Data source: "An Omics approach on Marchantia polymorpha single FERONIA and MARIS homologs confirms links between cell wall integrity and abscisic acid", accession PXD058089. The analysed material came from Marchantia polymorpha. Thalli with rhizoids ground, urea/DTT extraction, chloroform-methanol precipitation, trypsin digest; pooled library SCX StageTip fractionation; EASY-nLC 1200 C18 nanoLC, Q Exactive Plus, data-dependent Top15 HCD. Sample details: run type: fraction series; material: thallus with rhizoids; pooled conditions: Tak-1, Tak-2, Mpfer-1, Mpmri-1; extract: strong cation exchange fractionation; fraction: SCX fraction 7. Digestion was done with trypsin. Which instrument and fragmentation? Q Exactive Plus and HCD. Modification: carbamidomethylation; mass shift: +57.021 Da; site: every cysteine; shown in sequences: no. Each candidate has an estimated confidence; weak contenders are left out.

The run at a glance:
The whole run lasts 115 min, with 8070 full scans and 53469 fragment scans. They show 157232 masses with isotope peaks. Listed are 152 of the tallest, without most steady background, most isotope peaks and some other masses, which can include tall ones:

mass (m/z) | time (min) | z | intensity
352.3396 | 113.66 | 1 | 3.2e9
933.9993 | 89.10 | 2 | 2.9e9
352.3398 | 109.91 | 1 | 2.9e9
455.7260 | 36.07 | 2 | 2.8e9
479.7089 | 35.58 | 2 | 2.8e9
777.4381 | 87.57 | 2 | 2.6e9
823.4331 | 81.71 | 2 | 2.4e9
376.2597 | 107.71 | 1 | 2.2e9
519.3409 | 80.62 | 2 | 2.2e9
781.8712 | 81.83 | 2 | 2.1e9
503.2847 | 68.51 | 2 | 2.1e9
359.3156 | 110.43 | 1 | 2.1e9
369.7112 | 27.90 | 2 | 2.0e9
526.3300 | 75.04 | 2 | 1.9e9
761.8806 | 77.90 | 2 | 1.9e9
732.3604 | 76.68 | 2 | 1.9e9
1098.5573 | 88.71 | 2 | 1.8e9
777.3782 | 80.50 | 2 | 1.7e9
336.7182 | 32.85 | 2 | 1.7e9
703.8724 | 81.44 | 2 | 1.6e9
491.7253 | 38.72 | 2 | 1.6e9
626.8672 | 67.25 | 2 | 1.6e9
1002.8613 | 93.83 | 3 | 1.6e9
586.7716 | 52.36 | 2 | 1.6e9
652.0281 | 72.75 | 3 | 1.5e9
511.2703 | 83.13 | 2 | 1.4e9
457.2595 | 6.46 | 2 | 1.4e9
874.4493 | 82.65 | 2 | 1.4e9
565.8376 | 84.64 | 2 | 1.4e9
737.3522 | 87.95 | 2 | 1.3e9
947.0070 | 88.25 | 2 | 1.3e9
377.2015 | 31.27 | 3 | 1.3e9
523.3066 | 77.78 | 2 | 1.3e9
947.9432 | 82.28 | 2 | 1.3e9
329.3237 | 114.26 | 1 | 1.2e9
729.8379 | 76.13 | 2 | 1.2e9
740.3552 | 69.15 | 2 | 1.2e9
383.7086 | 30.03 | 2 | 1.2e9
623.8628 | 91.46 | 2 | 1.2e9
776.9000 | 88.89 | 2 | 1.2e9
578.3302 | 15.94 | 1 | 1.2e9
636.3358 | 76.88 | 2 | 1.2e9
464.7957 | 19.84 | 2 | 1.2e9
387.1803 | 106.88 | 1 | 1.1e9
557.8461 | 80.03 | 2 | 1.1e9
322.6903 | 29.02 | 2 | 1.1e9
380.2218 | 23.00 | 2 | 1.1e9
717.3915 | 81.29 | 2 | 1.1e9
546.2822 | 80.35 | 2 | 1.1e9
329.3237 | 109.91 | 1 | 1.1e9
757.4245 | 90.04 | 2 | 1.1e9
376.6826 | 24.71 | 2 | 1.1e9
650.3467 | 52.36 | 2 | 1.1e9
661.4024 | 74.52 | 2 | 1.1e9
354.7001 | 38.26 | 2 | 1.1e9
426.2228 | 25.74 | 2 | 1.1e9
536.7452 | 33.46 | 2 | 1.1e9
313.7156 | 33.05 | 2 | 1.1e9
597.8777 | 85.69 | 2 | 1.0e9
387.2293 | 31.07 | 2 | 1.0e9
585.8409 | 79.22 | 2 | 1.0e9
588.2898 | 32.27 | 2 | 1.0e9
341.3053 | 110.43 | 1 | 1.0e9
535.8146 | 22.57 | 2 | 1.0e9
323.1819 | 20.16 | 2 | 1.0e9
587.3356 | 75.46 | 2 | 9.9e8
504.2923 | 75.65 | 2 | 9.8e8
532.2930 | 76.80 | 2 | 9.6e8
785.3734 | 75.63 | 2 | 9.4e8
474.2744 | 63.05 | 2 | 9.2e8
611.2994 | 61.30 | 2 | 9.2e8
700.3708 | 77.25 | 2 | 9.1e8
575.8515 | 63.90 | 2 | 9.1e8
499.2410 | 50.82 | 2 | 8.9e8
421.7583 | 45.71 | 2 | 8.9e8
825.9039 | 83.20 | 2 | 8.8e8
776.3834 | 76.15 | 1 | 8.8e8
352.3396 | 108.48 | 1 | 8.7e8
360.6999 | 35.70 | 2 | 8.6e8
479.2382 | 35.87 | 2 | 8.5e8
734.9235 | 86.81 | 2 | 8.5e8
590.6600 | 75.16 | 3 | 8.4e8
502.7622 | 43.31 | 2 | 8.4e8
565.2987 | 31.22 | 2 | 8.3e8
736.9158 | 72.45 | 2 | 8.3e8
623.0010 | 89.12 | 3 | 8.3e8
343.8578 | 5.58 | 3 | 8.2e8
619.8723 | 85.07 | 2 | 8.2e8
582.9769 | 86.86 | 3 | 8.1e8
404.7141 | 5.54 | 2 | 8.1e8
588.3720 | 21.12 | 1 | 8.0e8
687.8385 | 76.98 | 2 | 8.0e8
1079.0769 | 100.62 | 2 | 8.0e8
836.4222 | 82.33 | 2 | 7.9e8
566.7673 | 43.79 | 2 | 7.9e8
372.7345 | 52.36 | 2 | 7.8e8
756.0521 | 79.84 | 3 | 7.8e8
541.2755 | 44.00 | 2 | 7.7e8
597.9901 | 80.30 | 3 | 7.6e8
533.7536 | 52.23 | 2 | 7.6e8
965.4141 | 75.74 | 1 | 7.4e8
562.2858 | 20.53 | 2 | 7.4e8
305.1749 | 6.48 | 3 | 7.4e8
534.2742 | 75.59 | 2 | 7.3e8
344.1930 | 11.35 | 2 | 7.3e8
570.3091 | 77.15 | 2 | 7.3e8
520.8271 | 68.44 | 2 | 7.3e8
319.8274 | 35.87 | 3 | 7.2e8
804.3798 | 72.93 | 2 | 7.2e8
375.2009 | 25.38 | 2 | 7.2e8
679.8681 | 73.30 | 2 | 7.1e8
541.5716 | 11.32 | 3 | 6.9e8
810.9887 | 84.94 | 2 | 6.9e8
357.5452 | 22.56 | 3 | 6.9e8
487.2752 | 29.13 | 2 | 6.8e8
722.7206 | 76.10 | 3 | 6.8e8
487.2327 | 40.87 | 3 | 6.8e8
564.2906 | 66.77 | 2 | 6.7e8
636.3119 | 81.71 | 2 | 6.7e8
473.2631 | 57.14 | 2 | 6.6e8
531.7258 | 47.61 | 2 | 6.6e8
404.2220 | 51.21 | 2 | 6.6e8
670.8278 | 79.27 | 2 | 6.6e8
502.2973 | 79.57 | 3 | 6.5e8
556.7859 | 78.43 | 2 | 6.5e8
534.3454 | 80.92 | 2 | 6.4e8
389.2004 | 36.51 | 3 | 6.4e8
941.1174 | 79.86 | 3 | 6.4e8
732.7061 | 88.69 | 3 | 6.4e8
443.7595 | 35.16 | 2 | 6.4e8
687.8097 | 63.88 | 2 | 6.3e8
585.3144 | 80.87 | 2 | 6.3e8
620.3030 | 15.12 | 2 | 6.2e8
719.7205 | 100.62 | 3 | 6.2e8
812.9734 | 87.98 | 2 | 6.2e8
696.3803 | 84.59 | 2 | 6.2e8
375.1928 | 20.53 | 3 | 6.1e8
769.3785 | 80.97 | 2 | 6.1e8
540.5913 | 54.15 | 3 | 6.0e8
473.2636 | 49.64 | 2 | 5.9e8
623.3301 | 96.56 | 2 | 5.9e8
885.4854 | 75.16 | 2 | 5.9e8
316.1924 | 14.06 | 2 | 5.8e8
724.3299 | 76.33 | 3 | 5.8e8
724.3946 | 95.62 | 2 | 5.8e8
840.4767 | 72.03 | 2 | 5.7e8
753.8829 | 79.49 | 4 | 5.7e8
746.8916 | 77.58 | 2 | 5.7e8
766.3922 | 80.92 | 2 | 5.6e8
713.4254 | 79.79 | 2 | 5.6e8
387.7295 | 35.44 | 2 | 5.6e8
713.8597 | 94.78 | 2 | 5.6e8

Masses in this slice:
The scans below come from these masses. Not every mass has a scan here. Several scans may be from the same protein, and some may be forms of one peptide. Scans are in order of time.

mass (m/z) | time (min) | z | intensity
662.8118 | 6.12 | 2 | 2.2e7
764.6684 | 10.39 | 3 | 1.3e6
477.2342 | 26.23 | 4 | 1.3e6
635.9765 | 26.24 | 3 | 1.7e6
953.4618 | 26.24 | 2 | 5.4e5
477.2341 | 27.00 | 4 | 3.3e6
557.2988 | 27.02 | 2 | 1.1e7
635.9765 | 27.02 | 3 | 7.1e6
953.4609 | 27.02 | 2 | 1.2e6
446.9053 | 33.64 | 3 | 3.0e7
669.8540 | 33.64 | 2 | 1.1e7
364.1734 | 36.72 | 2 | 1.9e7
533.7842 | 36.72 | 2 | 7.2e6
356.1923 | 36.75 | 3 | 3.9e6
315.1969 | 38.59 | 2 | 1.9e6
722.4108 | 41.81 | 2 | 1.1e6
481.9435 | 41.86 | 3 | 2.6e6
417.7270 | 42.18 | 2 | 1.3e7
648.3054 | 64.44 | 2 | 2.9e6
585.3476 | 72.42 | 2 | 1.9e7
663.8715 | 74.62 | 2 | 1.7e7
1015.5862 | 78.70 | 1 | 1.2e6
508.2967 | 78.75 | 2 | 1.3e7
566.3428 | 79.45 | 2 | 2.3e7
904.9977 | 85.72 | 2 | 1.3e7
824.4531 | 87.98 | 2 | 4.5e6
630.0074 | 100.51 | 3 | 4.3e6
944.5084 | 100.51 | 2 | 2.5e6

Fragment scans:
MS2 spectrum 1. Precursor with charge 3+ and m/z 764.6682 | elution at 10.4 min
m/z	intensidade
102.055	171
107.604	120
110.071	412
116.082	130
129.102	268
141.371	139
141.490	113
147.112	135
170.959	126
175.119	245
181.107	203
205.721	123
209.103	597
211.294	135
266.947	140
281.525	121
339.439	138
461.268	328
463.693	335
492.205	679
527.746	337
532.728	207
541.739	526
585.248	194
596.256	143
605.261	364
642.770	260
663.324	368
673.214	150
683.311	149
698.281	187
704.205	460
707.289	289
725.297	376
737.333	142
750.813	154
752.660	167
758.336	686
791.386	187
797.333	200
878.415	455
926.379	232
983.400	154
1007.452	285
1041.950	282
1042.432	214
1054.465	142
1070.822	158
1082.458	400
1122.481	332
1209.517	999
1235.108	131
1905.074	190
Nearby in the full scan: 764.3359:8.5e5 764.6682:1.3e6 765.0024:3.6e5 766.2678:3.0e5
Ion assignments: no ion series assigned
Matches: no peptide assigned

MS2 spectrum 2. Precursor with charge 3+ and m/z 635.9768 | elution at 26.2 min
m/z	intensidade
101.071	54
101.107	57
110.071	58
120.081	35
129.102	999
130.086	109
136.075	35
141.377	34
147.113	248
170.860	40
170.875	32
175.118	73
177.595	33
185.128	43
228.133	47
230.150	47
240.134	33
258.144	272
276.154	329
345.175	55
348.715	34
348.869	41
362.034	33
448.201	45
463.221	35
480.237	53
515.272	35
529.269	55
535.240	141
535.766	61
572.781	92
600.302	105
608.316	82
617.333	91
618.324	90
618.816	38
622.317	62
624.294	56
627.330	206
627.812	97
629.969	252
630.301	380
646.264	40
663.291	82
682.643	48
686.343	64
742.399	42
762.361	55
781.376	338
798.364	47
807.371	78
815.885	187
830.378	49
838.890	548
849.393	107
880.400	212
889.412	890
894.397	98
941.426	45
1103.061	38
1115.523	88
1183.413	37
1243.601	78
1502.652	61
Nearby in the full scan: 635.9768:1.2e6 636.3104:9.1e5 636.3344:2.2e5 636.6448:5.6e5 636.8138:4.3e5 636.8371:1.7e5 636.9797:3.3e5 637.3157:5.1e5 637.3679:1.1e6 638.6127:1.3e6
Ion assignments: 147.113 -> y1; 276.154 -> y2; 448.201 -> y4; 535.240 -> y5; 663.291 -> y6; 762.361 -> y7; 849.393 -> y8; 781.376 -> y15++; 838.890 -> y16++; 889.412 -> y17++; 230.150 -> b2; 345.175 -> b3; 529.269 -> b10++; 572.781 -> b11++; 622.317 -> b12++; 686.343 -> b13++; 815.885 -> b16++; 880.400 -> b17++; 129.102 -> y1-H2O; 130.086 -> y1-NH3; 258.144 -> y2-H2O; 646.264 -> y6-NH3; 830.378 -> y16-NH3++; 941.426 -> b9-NH3; 807.371 -> b16-NH3++; 101.107 -> a1; 629.969 -> precursor-H2O+++; 630.301 -> precursor-NH3+++; 228.133 -> internal VQ; 101.071 -> immonium Q
Matches:
- KTN[Deamidated]GGVRDEVSVQSGDEK | 99%
Source protein: ATP-dependent 6-phosphofructokinase (PFK, A0A176W1R0)

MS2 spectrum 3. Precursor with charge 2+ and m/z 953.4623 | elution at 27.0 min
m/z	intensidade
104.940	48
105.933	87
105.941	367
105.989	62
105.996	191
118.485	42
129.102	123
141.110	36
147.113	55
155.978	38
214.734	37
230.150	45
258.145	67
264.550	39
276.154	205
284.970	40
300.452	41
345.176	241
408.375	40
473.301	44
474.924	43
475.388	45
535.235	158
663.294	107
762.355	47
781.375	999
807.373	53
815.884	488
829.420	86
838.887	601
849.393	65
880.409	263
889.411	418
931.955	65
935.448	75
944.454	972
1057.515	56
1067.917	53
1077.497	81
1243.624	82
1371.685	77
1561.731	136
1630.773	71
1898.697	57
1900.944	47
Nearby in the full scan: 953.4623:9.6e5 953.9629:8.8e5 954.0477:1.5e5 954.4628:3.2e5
The same neutral mass as scan 2, in a different charge state. Shared peaks include that scan's y2, y5, y6, y7, y8, y15++, y16++ and y17++.
Ion assignments: 147.113 -> y1; 276.154 -> y2; 535.235 -> y5; 663.294 -> y6; 762.355 -> y7; 849.393 -> y8; 1077.497 -> y10; 1561.731 -> y15; 781.375 -> y15++; 838.887 -> y16++; 889.411 -> y17++; 230.150 -> b2; 345.176 -> b3; 829.420 -> b8; 1057.515 -> b10; 1243.624 -> b12; 1371.685 -> b13; 1630.773 -> b16; 815.884 -> b16++; 880.409 -> b17++; 129.102 -> y1-H2O; 258.145 -> y2-H2O; 807.373 -> b16-NH3++; 944.454 -> precursor-H2O++
Matches:
- KTN[Deamidated]GGVRDEVSVQSGDEK | 99%
Source protein: ATP-dependent 6-phosphofructokinase (PFK, A0A176W1R0)

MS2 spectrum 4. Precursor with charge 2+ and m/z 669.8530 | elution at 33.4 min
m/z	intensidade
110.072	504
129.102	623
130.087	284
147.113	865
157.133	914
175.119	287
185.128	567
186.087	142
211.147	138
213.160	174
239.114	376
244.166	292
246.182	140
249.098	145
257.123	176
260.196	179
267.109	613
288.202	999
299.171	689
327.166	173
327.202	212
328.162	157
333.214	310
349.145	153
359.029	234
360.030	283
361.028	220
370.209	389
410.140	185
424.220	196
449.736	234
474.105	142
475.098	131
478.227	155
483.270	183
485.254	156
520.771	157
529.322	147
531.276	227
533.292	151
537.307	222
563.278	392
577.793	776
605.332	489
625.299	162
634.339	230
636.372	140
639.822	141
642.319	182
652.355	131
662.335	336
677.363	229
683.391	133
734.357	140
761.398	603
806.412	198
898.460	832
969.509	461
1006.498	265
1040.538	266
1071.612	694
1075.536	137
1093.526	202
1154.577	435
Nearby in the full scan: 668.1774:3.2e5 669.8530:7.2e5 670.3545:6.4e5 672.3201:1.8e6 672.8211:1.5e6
Ion assignments: 147.113 -> y1; 246.182 -> y2; 333.214 -> y3; 533.292 -> y5; 662.335 -> y6; 761.398 -> y7; 898.460 -> y8; 449.736 -> y8++; 969.509 -> y9; 485.254 -> y9++; 1040.538 -> y10; 520.771 -> y10++; 1154.577 -> y11; 577.793 -> y11++; 634.339 -> y12++; 185.128 -> b2; 299.171 -> b3; 370.209 -> b4; 677.363 -> b7; 806.412 -> b8; 1006.498 -> b10; 1093.526 -> b11; 129.102 -> y1-H2O; 130.087 -> y1-NH3; 424.220 -> b5-NH3; 157.133 -> a2; 186.087 -> internal NA; 257.123 -> internal NAA; 110.072 -> immonium H
Matches:
- AINAAHVEAESVK | 99%
Source protein: ATP-dependent 6-phosphofructokinase (PFK, A0A176W1R0)

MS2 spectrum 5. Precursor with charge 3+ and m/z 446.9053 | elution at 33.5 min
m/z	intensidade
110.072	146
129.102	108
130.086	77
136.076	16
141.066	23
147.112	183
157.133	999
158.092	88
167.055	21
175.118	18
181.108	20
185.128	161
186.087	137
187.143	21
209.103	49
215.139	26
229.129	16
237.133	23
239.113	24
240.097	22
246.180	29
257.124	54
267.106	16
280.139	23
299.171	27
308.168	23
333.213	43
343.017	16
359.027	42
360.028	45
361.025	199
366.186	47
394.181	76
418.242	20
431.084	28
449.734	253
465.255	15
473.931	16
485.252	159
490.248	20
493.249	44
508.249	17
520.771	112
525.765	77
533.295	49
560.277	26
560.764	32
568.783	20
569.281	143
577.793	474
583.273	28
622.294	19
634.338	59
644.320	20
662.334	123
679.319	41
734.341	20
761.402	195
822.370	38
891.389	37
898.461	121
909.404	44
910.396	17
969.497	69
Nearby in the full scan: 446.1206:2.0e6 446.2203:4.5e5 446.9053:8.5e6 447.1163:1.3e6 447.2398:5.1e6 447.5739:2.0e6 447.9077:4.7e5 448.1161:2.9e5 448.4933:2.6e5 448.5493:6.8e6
Same neutral mass as scan 4, at another charge and at about the same time. The peaks in common include scan 4's y7, y8, y8++, y9, y9++, y10++, y11++ and y12++.
Ion assignments: 147.112 -> y1; 246.180 -> y2; 333.213 -> y3; 533.295 -> y5; 662.334 -> y6; 761.402 -> y7; 898.461 -> y8; 449.734 -> y8++; 969.497 -> y9; 485.252 -> y9++; 520.771 -> y10++; 577.793 -> y11++; 634.338 -> y12++; 185.128 -> b2; 299.171 -> b3; 129.102 -> y1-H2O; 130.086 -> y1-NH3; 644.320 -> y6-H2O; 568.783 -> y11-H2O++; 569.281 -> y11-NH3++; 157.133 -> a2; 158.092 -> internal NA-CO; 181.108 -> internal AH-CO; 186.087 -> internal NA; 209.103 -> internal AH; 237.133 -> internal HV; 257.124 -> internal NAA; 280.139 -> internal AAH; 394.181 -> internal NAAH; 110.072 -> immonium H
Matches:
- AINAAHVEAESVK | 99%
Source protein: ATP-dependent 6-phosphofructokinase (PFK, A0A176W1R0)

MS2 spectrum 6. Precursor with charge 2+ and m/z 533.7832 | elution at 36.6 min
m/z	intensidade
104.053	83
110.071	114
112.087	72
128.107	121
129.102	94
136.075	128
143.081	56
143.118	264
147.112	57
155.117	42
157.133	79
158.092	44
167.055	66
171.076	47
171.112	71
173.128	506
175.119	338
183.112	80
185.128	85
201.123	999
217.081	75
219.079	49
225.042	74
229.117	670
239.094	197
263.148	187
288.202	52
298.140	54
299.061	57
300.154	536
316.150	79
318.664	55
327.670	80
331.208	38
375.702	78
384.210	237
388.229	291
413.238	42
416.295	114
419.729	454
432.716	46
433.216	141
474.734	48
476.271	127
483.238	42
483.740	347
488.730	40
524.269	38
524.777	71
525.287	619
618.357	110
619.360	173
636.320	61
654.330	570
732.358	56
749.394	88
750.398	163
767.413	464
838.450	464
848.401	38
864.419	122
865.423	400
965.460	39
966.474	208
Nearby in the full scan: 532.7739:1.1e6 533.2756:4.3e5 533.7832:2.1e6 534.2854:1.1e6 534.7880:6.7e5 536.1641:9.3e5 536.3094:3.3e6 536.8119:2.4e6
Ion assignments: 175.119 -> y1; 331.208 -> y3; 388.229 -> y4; 525.287 -> y5; 263.148 -> y5++; 654.330 -> y6; 327.670 -> y6++; 767.413 -> y7; 384.210 -> y7++; 838.450 -> y8; 419.729 -> y8++; 476.271 -> y9++; 229.117 -> b2; 300.154 -> b3; 413.238 -> b4; 158.092 -> y1-NH3; 636.320 -> y6-H2O; 318.664 -> y6-H2O++; 524.269 -> b5-H2O; 201.123 -> a2; 524.777 -> precursor-H2O++; 157.133 -> internal LA-CO; 185.128 -> internal LA; 110.071 -> immonium H; 112.087 -> immonium R-NH3
Matches:
- DLALEHGGVR | 99%
Source protein: TauD/TfdA-like domain-containing protein (Mp_5g22780, A0AAF6BL88)

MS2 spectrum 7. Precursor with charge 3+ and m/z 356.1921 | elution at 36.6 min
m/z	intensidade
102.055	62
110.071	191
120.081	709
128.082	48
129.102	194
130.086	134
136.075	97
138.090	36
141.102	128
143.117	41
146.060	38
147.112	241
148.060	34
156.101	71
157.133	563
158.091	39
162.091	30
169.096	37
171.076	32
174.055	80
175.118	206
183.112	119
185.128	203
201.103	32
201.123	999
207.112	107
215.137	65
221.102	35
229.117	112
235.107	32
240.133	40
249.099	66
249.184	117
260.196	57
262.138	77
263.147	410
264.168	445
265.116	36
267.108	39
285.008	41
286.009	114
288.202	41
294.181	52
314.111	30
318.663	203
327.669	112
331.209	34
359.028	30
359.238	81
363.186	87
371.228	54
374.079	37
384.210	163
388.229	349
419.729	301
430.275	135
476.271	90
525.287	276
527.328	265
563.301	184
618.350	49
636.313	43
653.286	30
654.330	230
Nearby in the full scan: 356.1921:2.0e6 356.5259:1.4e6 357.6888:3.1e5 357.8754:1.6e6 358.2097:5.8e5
Same neutral mass as scan 6, in a different charge state and at about the same time. The peaks in common include that scan's y4, y5, y5++, y6, y6++, y7++, y8++ and y9++.
Ion assignments: 175.118 -> y1; 331.209 -> y3; 388.229 -> y4; 525.287 -> y5; 263.147 -> y5++; 654.330 -> y6; 327.669 -> y6++; 384.210 -> y7++; 419.729 -> y8++; 476.271 -> y9++; 229.117 -> b2; 158.091 -> y1-NH3; 636.313 -> y6-H2O; 318.663 -> y6-H2O++; 201.123 -> a2; 157.133 -> internal LA-CO; 185.128 -> internal LA; 249.099 -> internal EH-H2O; 267.108 -> internal EH; 102.055 -> immonium E; 110.071 -> immonium H
Matches:
- DLALEHGGVR | 99%
Source protein: TauD/TfdA-like domain-containing protein (Mp_5g22780, A0AAF6BL88)

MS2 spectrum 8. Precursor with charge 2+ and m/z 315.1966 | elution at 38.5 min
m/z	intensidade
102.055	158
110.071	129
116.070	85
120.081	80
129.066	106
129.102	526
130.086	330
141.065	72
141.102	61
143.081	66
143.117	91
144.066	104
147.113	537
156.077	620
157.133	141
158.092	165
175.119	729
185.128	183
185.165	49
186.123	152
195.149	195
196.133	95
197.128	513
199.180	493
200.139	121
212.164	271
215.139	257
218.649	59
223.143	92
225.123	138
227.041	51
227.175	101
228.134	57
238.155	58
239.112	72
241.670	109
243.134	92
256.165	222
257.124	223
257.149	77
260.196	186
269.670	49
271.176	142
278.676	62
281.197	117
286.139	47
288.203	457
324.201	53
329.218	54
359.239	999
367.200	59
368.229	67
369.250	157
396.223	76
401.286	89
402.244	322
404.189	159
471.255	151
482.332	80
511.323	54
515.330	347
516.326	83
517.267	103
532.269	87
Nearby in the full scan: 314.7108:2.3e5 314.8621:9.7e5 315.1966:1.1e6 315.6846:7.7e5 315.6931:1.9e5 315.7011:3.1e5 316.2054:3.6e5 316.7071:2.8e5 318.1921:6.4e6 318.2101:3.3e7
Ion assignments: no ion series assigned
Matches: no confident match

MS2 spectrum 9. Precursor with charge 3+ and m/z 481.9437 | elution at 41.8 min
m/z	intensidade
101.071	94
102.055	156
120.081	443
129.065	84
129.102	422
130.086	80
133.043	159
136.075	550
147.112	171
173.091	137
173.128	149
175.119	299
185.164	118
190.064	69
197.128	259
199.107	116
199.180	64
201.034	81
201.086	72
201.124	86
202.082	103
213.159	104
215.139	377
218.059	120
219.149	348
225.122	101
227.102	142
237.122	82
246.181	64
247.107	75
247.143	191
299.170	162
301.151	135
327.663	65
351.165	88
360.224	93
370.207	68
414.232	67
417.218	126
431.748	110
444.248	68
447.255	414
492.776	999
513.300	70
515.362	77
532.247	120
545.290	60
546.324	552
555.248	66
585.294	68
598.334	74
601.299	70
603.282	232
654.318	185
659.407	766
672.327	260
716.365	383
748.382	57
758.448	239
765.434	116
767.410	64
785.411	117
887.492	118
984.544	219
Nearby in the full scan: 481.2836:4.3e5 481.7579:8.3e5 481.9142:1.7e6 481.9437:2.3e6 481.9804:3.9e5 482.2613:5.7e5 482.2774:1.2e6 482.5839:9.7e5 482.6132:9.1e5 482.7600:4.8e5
Ion assignments: 147.112 -> y1; 246.181 -> y2; 360.224 -> y3; 447.255 -> y4; 546.324 -> y5; 659.407 -> y6; 585.294 -> b6; 672.327 -> b7; 785.411 -> b8; 129.102 -> y1-H2O; 130.086 -> y1-NH3; 654.318 -> b7-H2O; 327.663 -> b7-H2O++; 767.410 -> b8-H2O; 301.151 -> internal KDG; 414.232 -> internal LVSN; 101.071 -> immonium Q
Matches:
- VKDGGQSILVSNVK | 99%
Source protein: Uncharacterized protein (AXG93_1587s1020, A0A176WQI1)
Apparently also in the isolation window: FVIADGQGR, 2+, precursor 481.76. Ions: 175.119 -> y1; 247.143 -> b2; 417.218 -> y4; 532.247 -> y5; 603.282 -> y6; 716.365 -> y7

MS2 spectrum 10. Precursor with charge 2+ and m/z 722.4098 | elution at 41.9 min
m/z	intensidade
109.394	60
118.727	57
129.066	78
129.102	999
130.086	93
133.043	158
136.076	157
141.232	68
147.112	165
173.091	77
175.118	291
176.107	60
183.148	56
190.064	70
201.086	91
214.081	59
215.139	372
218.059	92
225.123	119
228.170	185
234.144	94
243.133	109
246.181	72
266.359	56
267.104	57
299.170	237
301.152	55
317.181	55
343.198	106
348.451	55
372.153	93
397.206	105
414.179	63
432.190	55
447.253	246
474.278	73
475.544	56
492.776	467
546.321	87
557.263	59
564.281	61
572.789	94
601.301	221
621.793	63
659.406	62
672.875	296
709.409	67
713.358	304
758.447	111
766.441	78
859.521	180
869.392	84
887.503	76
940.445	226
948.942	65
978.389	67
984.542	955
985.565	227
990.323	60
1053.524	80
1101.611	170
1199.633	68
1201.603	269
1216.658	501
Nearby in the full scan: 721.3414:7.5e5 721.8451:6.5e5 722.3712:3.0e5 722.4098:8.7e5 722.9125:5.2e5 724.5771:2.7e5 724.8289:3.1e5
The same neutral mass as scan 9, at another charge and at about the same time. Shared peaks include scan 9's y1, y2, y4, y5 and y6.
Ion assignments: 147.112 -> y1; 246.181 -> y2; 447.253 -> y4; 546.321 -> y5; 659.406 -> y6; 859.521 -> y8; 1101.611 -> y11; 1216.658 -> y12; 672.875 -> y13++; 228.170 -> b2; 343.198 -> b3; 129.102 -> y1-H2O; 130.086 -> y1-NH3; 1199.633 -> y12-NH3; 301.152 -> internal KDG
Matches:
- VKDGGQSILVSNVK | 99%
Source protein: Uncharacterized protein (AXG93_1587s1020, A0A176WQI1)

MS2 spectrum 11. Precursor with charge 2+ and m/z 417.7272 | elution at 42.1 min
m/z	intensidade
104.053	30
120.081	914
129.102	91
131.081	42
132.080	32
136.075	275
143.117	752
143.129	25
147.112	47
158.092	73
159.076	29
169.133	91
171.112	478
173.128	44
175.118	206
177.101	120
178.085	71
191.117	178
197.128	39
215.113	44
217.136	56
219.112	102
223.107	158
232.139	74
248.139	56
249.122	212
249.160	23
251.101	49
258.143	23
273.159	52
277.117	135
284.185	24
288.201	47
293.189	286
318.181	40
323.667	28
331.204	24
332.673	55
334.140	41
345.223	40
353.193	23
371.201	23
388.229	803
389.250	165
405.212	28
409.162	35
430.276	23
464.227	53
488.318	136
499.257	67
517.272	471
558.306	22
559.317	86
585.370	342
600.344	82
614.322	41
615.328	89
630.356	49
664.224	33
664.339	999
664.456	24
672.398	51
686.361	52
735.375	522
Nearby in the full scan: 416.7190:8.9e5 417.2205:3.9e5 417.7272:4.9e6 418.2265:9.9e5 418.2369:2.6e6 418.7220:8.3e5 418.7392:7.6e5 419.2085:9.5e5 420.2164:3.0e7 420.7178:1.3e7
Ion assignments: 175.118 -> y1; 232.139 -> y2; 331.204 -> y3; 388.229 -> y4; 517.272 -> y5; 664.339 -> y6; 332.673 -> y6++; 735.375 -> y7; 171.112 -> b2; 318.181 -> b3; 158.092 -> y1-NH3; 215.113 -> y2-NH3; 371.201 -> y4-NH3; 499.257 -> y5-H2O; 323.667 -> y6-H2O++; 143.117 -> a2; 191.117 -> internal AF-CO; 219.112 -> internal AF; 249.122 -> internal FE-CO; 277.117 -> internal FE; 334.140 -> internal FEG; 120.081 -> immonium F
Matches:
- VAFEGVGR | 99%
Source protein: Uncharacterized protein (Mp_5g00410, A0AAF6BDF8)

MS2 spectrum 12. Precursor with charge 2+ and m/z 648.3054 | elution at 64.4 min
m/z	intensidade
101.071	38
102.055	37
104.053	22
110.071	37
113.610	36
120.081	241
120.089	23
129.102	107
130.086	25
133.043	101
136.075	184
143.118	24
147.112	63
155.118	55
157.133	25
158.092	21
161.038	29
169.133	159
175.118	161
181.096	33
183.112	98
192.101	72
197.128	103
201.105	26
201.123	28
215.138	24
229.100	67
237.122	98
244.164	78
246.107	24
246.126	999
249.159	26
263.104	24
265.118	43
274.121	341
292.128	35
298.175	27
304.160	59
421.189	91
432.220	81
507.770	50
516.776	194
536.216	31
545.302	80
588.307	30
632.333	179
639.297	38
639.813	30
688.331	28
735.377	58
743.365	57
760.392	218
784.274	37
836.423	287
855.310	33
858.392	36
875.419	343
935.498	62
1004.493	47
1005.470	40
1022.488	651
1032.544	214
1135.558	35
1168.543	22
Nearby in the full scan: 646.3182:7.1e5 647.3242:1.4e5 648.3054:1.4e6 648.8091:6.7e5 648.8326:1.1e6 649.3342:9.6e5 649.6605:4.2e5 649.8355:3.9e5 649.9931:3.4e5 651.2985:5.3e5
Ion assignments: 175.118 -> y1; 304.160 -> y2; 432.220 -> y3; 545.302 -> y4; 632.333 -> y5; 760.392 -> y6; 875.419 -> y7; 1022.488 -> y8; 274.121 -> b2; 421.189 -> b3; 536.216 -> b4; 158.092 -> y1-NH3; 743.365 -> y6-NH3; 858.392 -> y7-NH3; 133.043 -> a1; 246.126 -> a2; 639.297 -> precursor-H2O++; 183.112 -> internal SL-H2O; 201.123 -> internal SL; 263.104 -> internal FD; 101.071 -> immonium Q; 102.055 -> immonium E; 120.081 -> immonium F
Matches:
- CLFDQSLQER | 99%
Source protein: Fe2OG dioxygenase domain-containing protein (AXG93_154s1940, A0A176VIL6)
Apparently also in the isolation window: YTPVTFNAVER, 2+, precursor 648.83. Ions: 265.118 -> b2; 588.307 -> y5; 735.377 -> y6; 836.423 -> y7; 935.498 -> y8; 1032.544 -> y9

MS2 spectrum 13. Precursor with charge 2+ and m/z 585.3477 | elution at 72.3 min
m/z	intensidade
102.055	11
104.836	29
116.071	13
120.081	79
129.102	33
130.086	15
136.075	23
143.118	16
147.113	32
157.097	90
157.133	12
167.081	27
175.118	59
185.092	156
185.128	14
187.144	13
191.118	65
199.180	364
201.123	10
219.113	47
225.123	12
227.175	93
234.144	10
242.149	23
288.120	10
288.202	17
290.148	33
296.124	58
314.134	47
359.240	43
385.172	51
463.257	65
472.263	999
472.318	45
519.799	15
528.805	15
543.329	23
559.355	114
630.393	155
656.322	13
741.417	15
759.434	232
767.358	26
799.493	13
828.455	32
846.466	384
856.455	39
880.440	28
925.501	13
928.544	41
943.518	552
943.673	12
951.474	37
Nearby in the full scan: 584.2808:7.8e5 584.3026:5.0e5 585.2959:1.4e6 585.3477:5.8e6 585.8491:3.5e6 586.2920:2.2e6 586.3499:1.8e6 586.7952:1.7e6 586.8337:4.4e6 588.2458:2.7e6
Ion assignments: 175.118 -> y1; 288.202 -> y2; 359.240 -> y3; 559.355 -> y5; 630.393 -> y6; 759.434 -> y7; 846.466 -> y8; 943.518 -> y9; 472.263 -> y9++; 528.805 -> y10++; 227.175 -> b2; 741.417 -> y7-H2O; 828.455 -> y8-H2O; 925.501 -> y9-H2O; 463.257 -> y9-H2O++; 519.799 -> y10-H2O++; 199.180 -> a2; 157.097 -> internal PS-CO; 157.133 -> internal LA-CO; 167.081 -> internal PS-H2O; 185.092 -> internal PS; 185.128 -> internal LA; 201.123 -> internal SL; 288.120 -> internal SEA; 296.124 -> internal PSE-H2O; 314.134 -> internal PSE; 385.172 -> internal PSEA; 102.055 -> immonium E
Matches:
- LIPSEASLAIR | 99%
Source protein: Uncharacterized protein (Mp_5g00410, A0AAF6BDF8)

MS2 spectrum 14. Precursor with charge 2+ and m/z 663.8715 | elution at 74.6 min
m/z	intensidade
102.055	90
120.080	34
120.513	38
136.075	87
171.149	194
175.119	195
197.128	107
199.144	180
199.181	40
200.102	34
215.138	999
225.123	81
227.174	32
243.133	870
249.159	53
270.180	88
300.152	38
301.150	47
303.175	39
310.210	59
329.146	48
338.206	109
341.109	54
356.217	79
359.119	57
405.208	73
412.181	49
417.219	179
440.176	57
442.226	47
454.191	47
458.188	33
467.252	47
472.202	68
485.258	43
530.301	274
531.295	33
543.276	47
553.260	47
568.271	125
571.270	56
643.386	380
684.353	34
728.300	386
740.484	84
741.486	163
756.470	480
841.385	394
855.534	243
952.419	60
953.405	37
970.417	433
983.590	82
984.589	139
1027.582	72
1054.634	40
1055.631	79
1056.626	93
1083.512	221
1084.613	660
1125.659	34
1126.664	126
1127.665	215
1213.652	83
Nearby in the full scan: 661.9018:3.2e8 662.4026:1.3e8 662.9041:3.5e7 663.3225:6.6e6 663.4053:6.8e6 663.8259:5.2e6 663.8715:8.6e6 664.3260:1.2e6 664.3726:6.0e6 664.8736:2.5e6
Ion assignments: 175.119 -> y1; 303.175 -> y2; 417.219 -> y3; 530.301 -> y4; 643.386 -> y5; 756.470 -> y6; 855.534 -> y7; 1027.582 -> y9; 1084.613 -> y10; 1213.652 -> y11; 243.133 -> b2; 300.152 -> b3; 472.202 -> b5; 571.270 -> b6; 684.353 -> b7; 225.123 -> b2-H2O; 454.191 -> b5-H2O; 553.260 -> b6-H2O; 215.138 -> a2; 543.276 -> a6; 199.181 -> internal LL-CO; 227.174 -> internal LL; 329.146 -> internal GGDV; 359.119 -> internal EGGD; 102.055 -> immonium E
Matches:
- LEGGDVLLLNQR | 99%
Source protein: TauD/TfdA-like domain-containing protein (Mp_5g22780, A0AAF6BL88)
Apparently also in the isolation window: ELIELCYTER, 2+, precursor 663.32. Ions: 356.217 -> b3; 405.208 -> y3; 485.258 -> b4; 568.271 -> y4; 728.300 -> y5; 841.385 -> y6; 1083.512 -> y8

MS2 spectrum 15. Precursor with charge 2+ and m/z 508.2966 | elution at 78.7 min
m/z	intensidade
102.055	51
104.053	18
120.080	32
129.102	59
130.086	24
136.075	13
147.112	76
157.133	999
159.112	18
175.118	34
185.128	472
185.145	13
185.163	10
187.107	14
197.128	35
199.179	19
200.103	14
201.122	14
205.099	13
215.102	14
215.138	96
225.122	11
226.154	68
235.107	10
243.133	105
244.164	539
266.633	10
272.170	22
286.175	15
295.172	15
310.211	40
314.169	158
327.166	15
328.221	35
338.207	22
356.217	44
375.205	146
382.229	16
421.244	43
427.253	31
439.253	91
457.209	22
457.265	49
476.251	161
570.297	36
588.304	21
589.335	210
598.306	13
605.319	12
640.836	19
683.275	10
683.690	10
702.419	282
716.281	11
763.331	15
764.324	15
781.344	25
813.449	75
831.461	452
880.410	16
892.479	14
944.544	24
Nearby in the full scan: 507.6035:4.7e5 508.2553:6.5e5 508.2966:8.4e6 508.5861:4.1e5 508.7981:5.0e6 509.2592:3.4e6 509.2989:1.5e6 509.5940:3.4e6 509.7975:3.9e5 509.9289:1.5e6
Ion assignments: 147.112 -> y1; 244.164 -> y2; 375.205 -> y3; 476.251 -> y4; 589.335 -> y5; 295.172 -> y5++; 702.419 -> y6; 831.461 -> y7; 944.544 -> y8; 185.128 -> b2; 314.169 -> b3; 427.253 -> b4; 129.102 -> y1-H2O; 130.086 -> y1-NH3; 226.154 -> y2-H2O; 813.449 -> y7-H2O; 157.133 -> a2; 286.175 -> a3; 197.128 -> internal LT-H2O; 215.138 -> internal LT; 225.122 -> internal LE-H2O; 243.133 -> internal LE; 310.211 -> internal LLT-H2O; 328.221 -> internal LLT; 338.207 -> internal LEL-H2O; 356.217 -> internal LEL; 457.265 -> internal ELLT; 102.055 -> immonium E; 104.053 -> immonium M
Matches:
- ALELLTMPK | 99%
Source protein: Uncharacterized protein (Mp_5g00410, A0AAF6BDF8)

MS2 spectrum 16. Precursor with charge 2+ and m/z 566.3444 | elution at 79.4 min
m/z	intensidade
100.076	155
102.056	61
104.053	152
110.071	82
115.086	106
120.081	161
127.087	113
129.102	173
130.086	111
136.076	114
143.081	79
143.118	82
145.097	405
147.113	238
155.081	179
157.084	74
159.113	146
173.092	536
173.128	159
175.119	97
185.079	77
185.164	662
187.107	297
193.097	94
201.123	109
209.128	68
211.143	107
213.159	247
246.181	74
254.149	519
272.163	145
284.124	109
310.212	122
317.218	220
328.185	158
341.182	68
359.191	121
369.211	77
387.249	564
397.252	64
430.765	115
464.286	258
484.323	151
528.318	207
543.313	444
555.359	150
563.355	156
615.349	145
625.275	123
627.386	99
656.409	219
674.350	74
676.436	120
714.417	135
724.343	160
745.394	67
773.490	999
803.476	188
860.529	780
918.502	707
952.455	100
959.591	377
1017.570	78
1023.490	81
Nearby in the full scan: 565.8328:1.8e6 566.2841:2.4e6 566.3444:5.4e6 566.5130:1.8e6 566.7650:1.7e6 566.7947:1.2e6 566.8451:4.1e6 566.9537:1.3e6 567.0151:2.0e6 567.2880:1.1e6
Ion assignments: 147.113 -> y1; 246.181 -> y2; 317.218 -> y3; 464.286 -> y4; 563.355 -> y5; 676.436 -> y6; 773.490 -> y7; 387.249 -> y7++; 860.529 -> y8; 430.765 -> y8++; 959.591 -> y9; 173.092 -> b2; 272.163 -> b3; 359.191 -> b4; 129.102 -> y1-H2O; 130.086 -> y1-NH3; 155.081 -> b2-H2O; 254.149 -> b3-H2O; 341.182 -> b4-H2O; 145.097 -> a2; 159.113 -> internal VS-CO; 173.128 -> internal TV-CO; 185.164 -> internal LV-CO; 187.107 -> internal VS; 201.123 -> internal TV; 211.143 -> internal PL; 213.159 -> internal LV; 310.212 -> internal PLV; 528.318 -> internal PLVFA; 627.386 -> internal PLVFAV; 120.081 -> immonium F
Matches:
- ATVSPLVFAVK | 99%
Source protein: Uncharacterized protein (Mp_5g00410, A0AAF6BDF8)

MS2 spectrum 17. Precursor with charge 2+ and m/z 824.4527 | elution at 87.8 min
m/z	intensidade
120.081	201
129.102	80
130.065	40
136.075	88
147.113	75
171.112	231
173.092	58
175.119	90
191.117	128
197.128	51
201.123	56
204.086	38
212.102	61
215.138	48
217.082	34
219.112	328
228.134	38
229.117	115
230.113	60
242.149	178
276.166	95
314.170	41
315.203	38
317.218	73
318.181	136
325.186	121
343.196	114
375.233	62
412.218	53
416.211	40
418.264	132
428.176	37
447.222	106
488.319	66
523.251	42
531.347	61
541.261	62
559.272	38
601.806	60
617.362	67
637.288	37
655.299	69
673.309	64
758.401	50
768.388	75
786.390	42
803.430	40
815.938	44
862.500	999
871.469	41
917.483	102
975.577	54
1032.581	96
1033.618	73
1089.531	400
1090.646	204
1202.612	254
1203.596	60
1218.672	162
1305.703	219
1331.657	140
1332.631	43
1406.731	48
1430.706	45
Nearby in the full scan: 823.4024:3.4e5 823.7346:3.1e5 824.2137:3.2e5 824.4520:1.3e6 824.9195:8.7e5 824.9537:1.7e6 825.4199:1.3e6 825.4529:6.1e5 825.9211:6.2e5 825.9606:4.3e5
Ion assignments: 147.113 -> y1; 317.218 -> y3; 418.264 -> y4; 531.347 -> y5; 862.500 -> y8; 975.577 -> y9; 1218.672 -> y12; 1305.703 -> y13; 1406.731 -> y14; 171.112 -> b2; 242.149 -> b3; 343.196 -> b4; 559.272 -> b6; 673.309 -> b8; 786.390 -> b9; 129.102 -> y1-H2O; 325.186 -> b4-H2O; 412.218 -> b5-H2O; 541.261 -> b6-H2O; 655.299 -> b8-H2O; 768.388 -> b9-H2O; 315.203 -> a4; 758.401 -> a9; 815.938 -> precursor-NH3++; 173.092 -> internal AT; 197.128 -> internal LT-H2O; 212.102 -> internal GAT-H2O; 215.138 -> internal LT; 217.082 -> internal SE; 228.134 -> internal GGI; 230.113 -> internal GAT; 120.081 -> immonium F
Matches:
- LGATSEGGIPSFLTGLK | 99%
Source protein: Uncharacterized protein (Mp_5g00410, A0AAF6BDF8)
Apparently also in the isolation window: AFVELGDNWELVTR, 2+, precursor 824.92. Ions: 175.119 -> y1; 219.112 -> b2; 276.166 -> y2; 318.181 -> b3; 375.233 -> y3; 447.222 -> b4; 488.319 -> y4; 617.362 -> y5; 917.483 -> y7; 1089.531 -> y9; 1202.612 -> y10; 1331.657 -> y11

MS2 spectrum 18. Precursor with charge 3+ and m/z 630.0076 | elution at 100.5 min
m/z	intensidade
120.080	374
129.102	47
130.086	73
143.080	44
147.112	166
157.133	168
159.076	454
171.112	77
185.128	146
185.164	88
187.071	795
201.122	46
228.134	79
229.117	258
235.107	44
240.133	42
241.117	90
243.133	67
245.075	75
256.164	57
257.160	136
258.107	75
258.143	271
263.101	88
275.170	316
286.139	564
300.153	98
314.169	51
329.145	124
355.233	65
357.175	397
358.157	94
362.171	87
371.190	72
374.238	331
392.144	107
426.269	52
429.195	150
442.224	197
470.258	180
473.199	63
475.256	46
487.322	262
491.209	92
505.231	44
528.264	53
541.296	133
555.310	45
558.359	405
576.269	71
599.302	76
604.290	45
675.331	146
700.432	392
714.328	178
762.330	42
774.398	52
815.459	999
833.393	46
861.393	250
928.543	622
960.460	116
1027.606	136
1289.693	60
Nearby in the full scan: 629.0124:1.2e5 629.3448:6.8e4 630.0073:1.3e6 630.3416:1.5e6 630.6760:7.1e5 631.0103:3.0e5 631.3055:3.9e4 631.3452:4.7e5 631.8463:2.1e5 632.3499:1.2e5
Ion assignments: 147.112 -> y1; 275.170 -> y2; 374.238 -> y3; 487.322 -> y4; 558.359 -> y5; 700.432 -> y7; 815.459 -> y8; 928.543 -> y9; 1027.606 -> y10; 1289.693 -> y12; 187.071 -> b2; 286.139 -> b3; 357.175 -> b4; 470.258 -> b5; 599.302 -> b6; 714.328 -> b7; 861.393 -> b8; 960.460 -> b9; 129.102 -> y1-H2O; 130.086 -> y1-NH3; 257.160 -> y2-H2O; 159.076 -> a2; 258.143 -> a3; 143.080 -> internal AA; 157.133 -> internal AL-CO; 171.112 -> internal AV; 185.128 -> internal AL; 201.122 -> internal ID-CO; 228.134 -> internal VQ; 229.117 -> internal ID; 235.107 -> internal DF-CO; 243.133 -> internal LE; 245.075 -> internal ED; 256.164 -> internal AAL; 258.107 -> internal DAA; 263.101 -> internal DF; 300.153 -> internal IDA; 314.169 -> internal ALE; 329.145 -> internal DAAA; 355.233 -> internal AVAL; 358.157 -> internal LED; 362.171 -> internal DFV; 371.190 -> internal IDAA; 392.144 -> internal EDF; 429.195 -> internal ALED; 475.256 -> internal DFVI; 491.209 -> internal EDFV; 505.231 -> internal LEDF; 120.080 -> immonium F
Matches:
- DAVALEDFVIDAAALVQK | 99%
Source protein: TauD/TfdA-like domain-containing protein (Mp_5g22780, A0AAF6BL88)

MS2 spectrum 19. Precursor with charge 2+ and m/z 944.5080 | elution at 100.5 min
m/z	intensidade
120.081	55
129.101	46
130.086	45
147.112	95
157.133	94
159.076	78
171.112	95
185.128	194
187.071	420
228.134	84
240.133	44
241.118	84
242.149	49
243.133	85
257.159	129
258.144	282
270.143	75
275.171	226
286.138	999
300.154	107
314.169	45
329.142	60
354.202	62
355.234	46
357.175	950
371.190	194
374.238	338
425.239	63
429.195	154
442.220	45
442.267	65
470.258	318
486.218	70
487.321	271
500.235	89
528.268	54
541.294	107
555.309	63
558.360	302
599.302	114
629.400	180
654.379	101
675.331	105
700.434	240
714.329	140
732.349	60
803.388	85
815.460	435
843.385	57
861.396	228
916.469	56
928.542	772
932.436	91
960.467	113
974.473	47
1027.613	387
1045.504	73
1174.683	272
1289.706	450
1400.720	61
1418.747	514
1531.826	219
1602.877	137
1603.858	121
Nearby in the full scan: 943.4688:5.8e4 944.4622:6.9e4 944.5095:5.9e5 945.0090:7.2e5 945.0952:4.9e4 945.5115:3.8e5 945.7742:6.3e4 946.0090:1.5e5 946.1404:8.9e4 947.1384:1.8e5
The same neutral mass as scan 18, at another charge and at about the same time. The peaks in common include scan 18's y3, y4, y5, y7, y8, y9, y10 and y12.
Ion assignments: 147.112 -> y1; 275.171 -> y2; 374.238 -> y3; 487.321 -> y4; 558.360 -> y5; 629.400 -> y6; 700.434 -> y7; 815.460 -> y8; 928.542 -> y9; 1027.613 -> y10; 1174.683 -> y11; 1289.706 -> y12; 1418.747 -> y13; 1531.826 -> y14; 1602.877 -> y15; 187.071 -> b2; 286.138 -> b3; 357.175 -> b4; 470.258 -> b5; 599.302 -> b6; 714.329 -> b7; 861.396 -> b8; 960.467 -> b9; 129.101 -> y1-H2O; 130.086 -> y1-NH3; 257.159 -> y2-H2O; 843.385 -> b8-H2O; 159.076 -> a2; 258.144 -> a3; 442.267 -> a5; 157.133 -> internal AL-CO; 171.112 -> internal AV; 185.128 -> internal AL; 228.134 -> internal VQ; 242.149 -> internal AVA; 243.133 -> internal LE; 300.154 -> internal IDA; 314.169 -> internal ALE; 329.142 -> internal DAAA; 355.234 -> internal AVAL; 371.190 -> internal IDAA; 429.195 -> internal ALED; 120.081 -> immonium F
Matches:
- DAVALEDFVIDAAALVQK | 99%
Source protein: TauD/TfdA-like domain-containing protein (Mp_5g22780, A0AAF6BL88)

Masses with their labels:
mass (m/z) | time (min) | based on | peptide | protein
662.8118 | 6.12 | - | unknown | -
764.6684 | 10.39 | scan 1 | unknown | -
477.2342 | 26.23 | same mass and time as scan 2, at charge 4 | KTN[Deamidated]GGVRDEVSVQSGDEK | PFK
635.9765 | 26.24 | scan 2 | KTN[Deamidated]GGVRDEVSVQSGDEK | PFK
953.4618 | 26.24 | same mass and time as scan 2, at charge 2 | KTN[Deamidated]GGVRDEVSVQSGDEK | PFK
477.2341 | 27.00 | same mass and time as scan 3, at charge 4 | KTN[Deamidated]GGVRDEVSVQSGDEK | PFK
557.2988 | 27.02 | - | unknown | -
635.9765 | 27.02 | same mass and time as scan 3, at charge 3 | KTN[Deamidated]GGVRDEVSVQSGDEK | PFK
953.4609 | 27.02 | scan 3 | KTN[Deamidated]GGVRDEVSVQSGDEK | PFK
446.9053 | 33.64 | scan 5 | AINAAHVEAESVK | PFK
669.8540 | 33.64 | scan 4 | AINAAHVEAESVK | PFK
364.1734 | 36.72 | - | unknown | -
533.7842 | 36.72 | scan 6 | DLALEHGGVR | TauD/TfdA-like domain-containing protein (A0AAF6BL88)
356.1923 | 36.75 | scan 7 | DLALEHGGVR | TauD/TfdA-like domain-containing protein (A0AAF6BL88)
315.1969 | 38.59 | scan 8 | unknown | -
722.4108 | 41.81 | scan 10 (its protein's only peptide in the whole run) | VKDGGQSILVSNVK | Uncharacterized protein (A0A176WQI1) (rests on one peptide)
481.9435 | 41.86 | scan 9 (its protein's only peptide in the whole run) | VKDGGQSILVSNVK | Uncharacterized protein (A0A176WQI1) (rests on one peptide)
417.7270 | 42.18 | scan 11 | VAFEGVGR | Uncharacterized protein (A0AAF6BDF8)
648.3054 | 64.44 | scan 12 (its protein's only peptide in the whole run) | CLFDQSLQER | Fe2OG dioxygenase domain-containing protein (A0A176VIL6) (rests on one peptide)
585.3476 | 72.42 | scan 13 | LIPSEASLAIR | Uncharacterized protein (A0AAF6BDF8)
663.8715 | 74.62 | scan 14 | LEGGDVLLLNQR | TauD/TfdA-like domain-containing protein (A0AAF6BL88)
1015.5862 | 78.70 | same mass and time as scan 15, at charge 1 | ALELLTMPK | Uncharacterized protein (A0AAF6BDF8)
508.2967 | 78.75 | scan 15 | ALELLTMPK | Uncharacterized protein (A0AAF6BDF8)
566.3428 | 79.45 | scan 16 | ATVSPLVFAVK | Uncharacterized protein (A0AAF6BDF8)
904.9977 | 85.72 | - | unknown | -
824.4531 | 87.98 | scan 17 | LGATSEGGIPSFLTGLK | Uncharacterized protein (A0AAF6BDF8)
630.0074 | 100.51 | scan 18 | DAVALEDFVIDAAALVQK | TauD/TfdA-like domain-containing protein (A0AAF6BL88)
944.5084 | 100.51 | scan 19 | DAVALEDFVIDAAALVQK | TauD/TfdA-like domain-containing protein (A0AAF6BL88)

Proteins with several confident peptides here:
- Scans 2, 3, 4 and 5: 2 peptides of ATP-dependent 6-phosphofructokinase (PFK, A0A176W1R0). These scans cover residues 333-345 and 578-595 of its 690 residues.
- Scans 6, 7, 14, 18 and 19: 3 peptides of TauD/TfdA-like domain-containing protein (Mp_5g22780, A0AAF6BL88). These scans cover residues 143-160 and 387-408 of its 461 residues.
- Scans 11, 13, 15, 16 and 17: 5 peptides of Uncharacterized protein (Mp_5g00410, A0AAF6BDF8). These scans cover residues 183-190, 208-218, 250-260, 958-974 and 1082-1090 of its 1152 residues.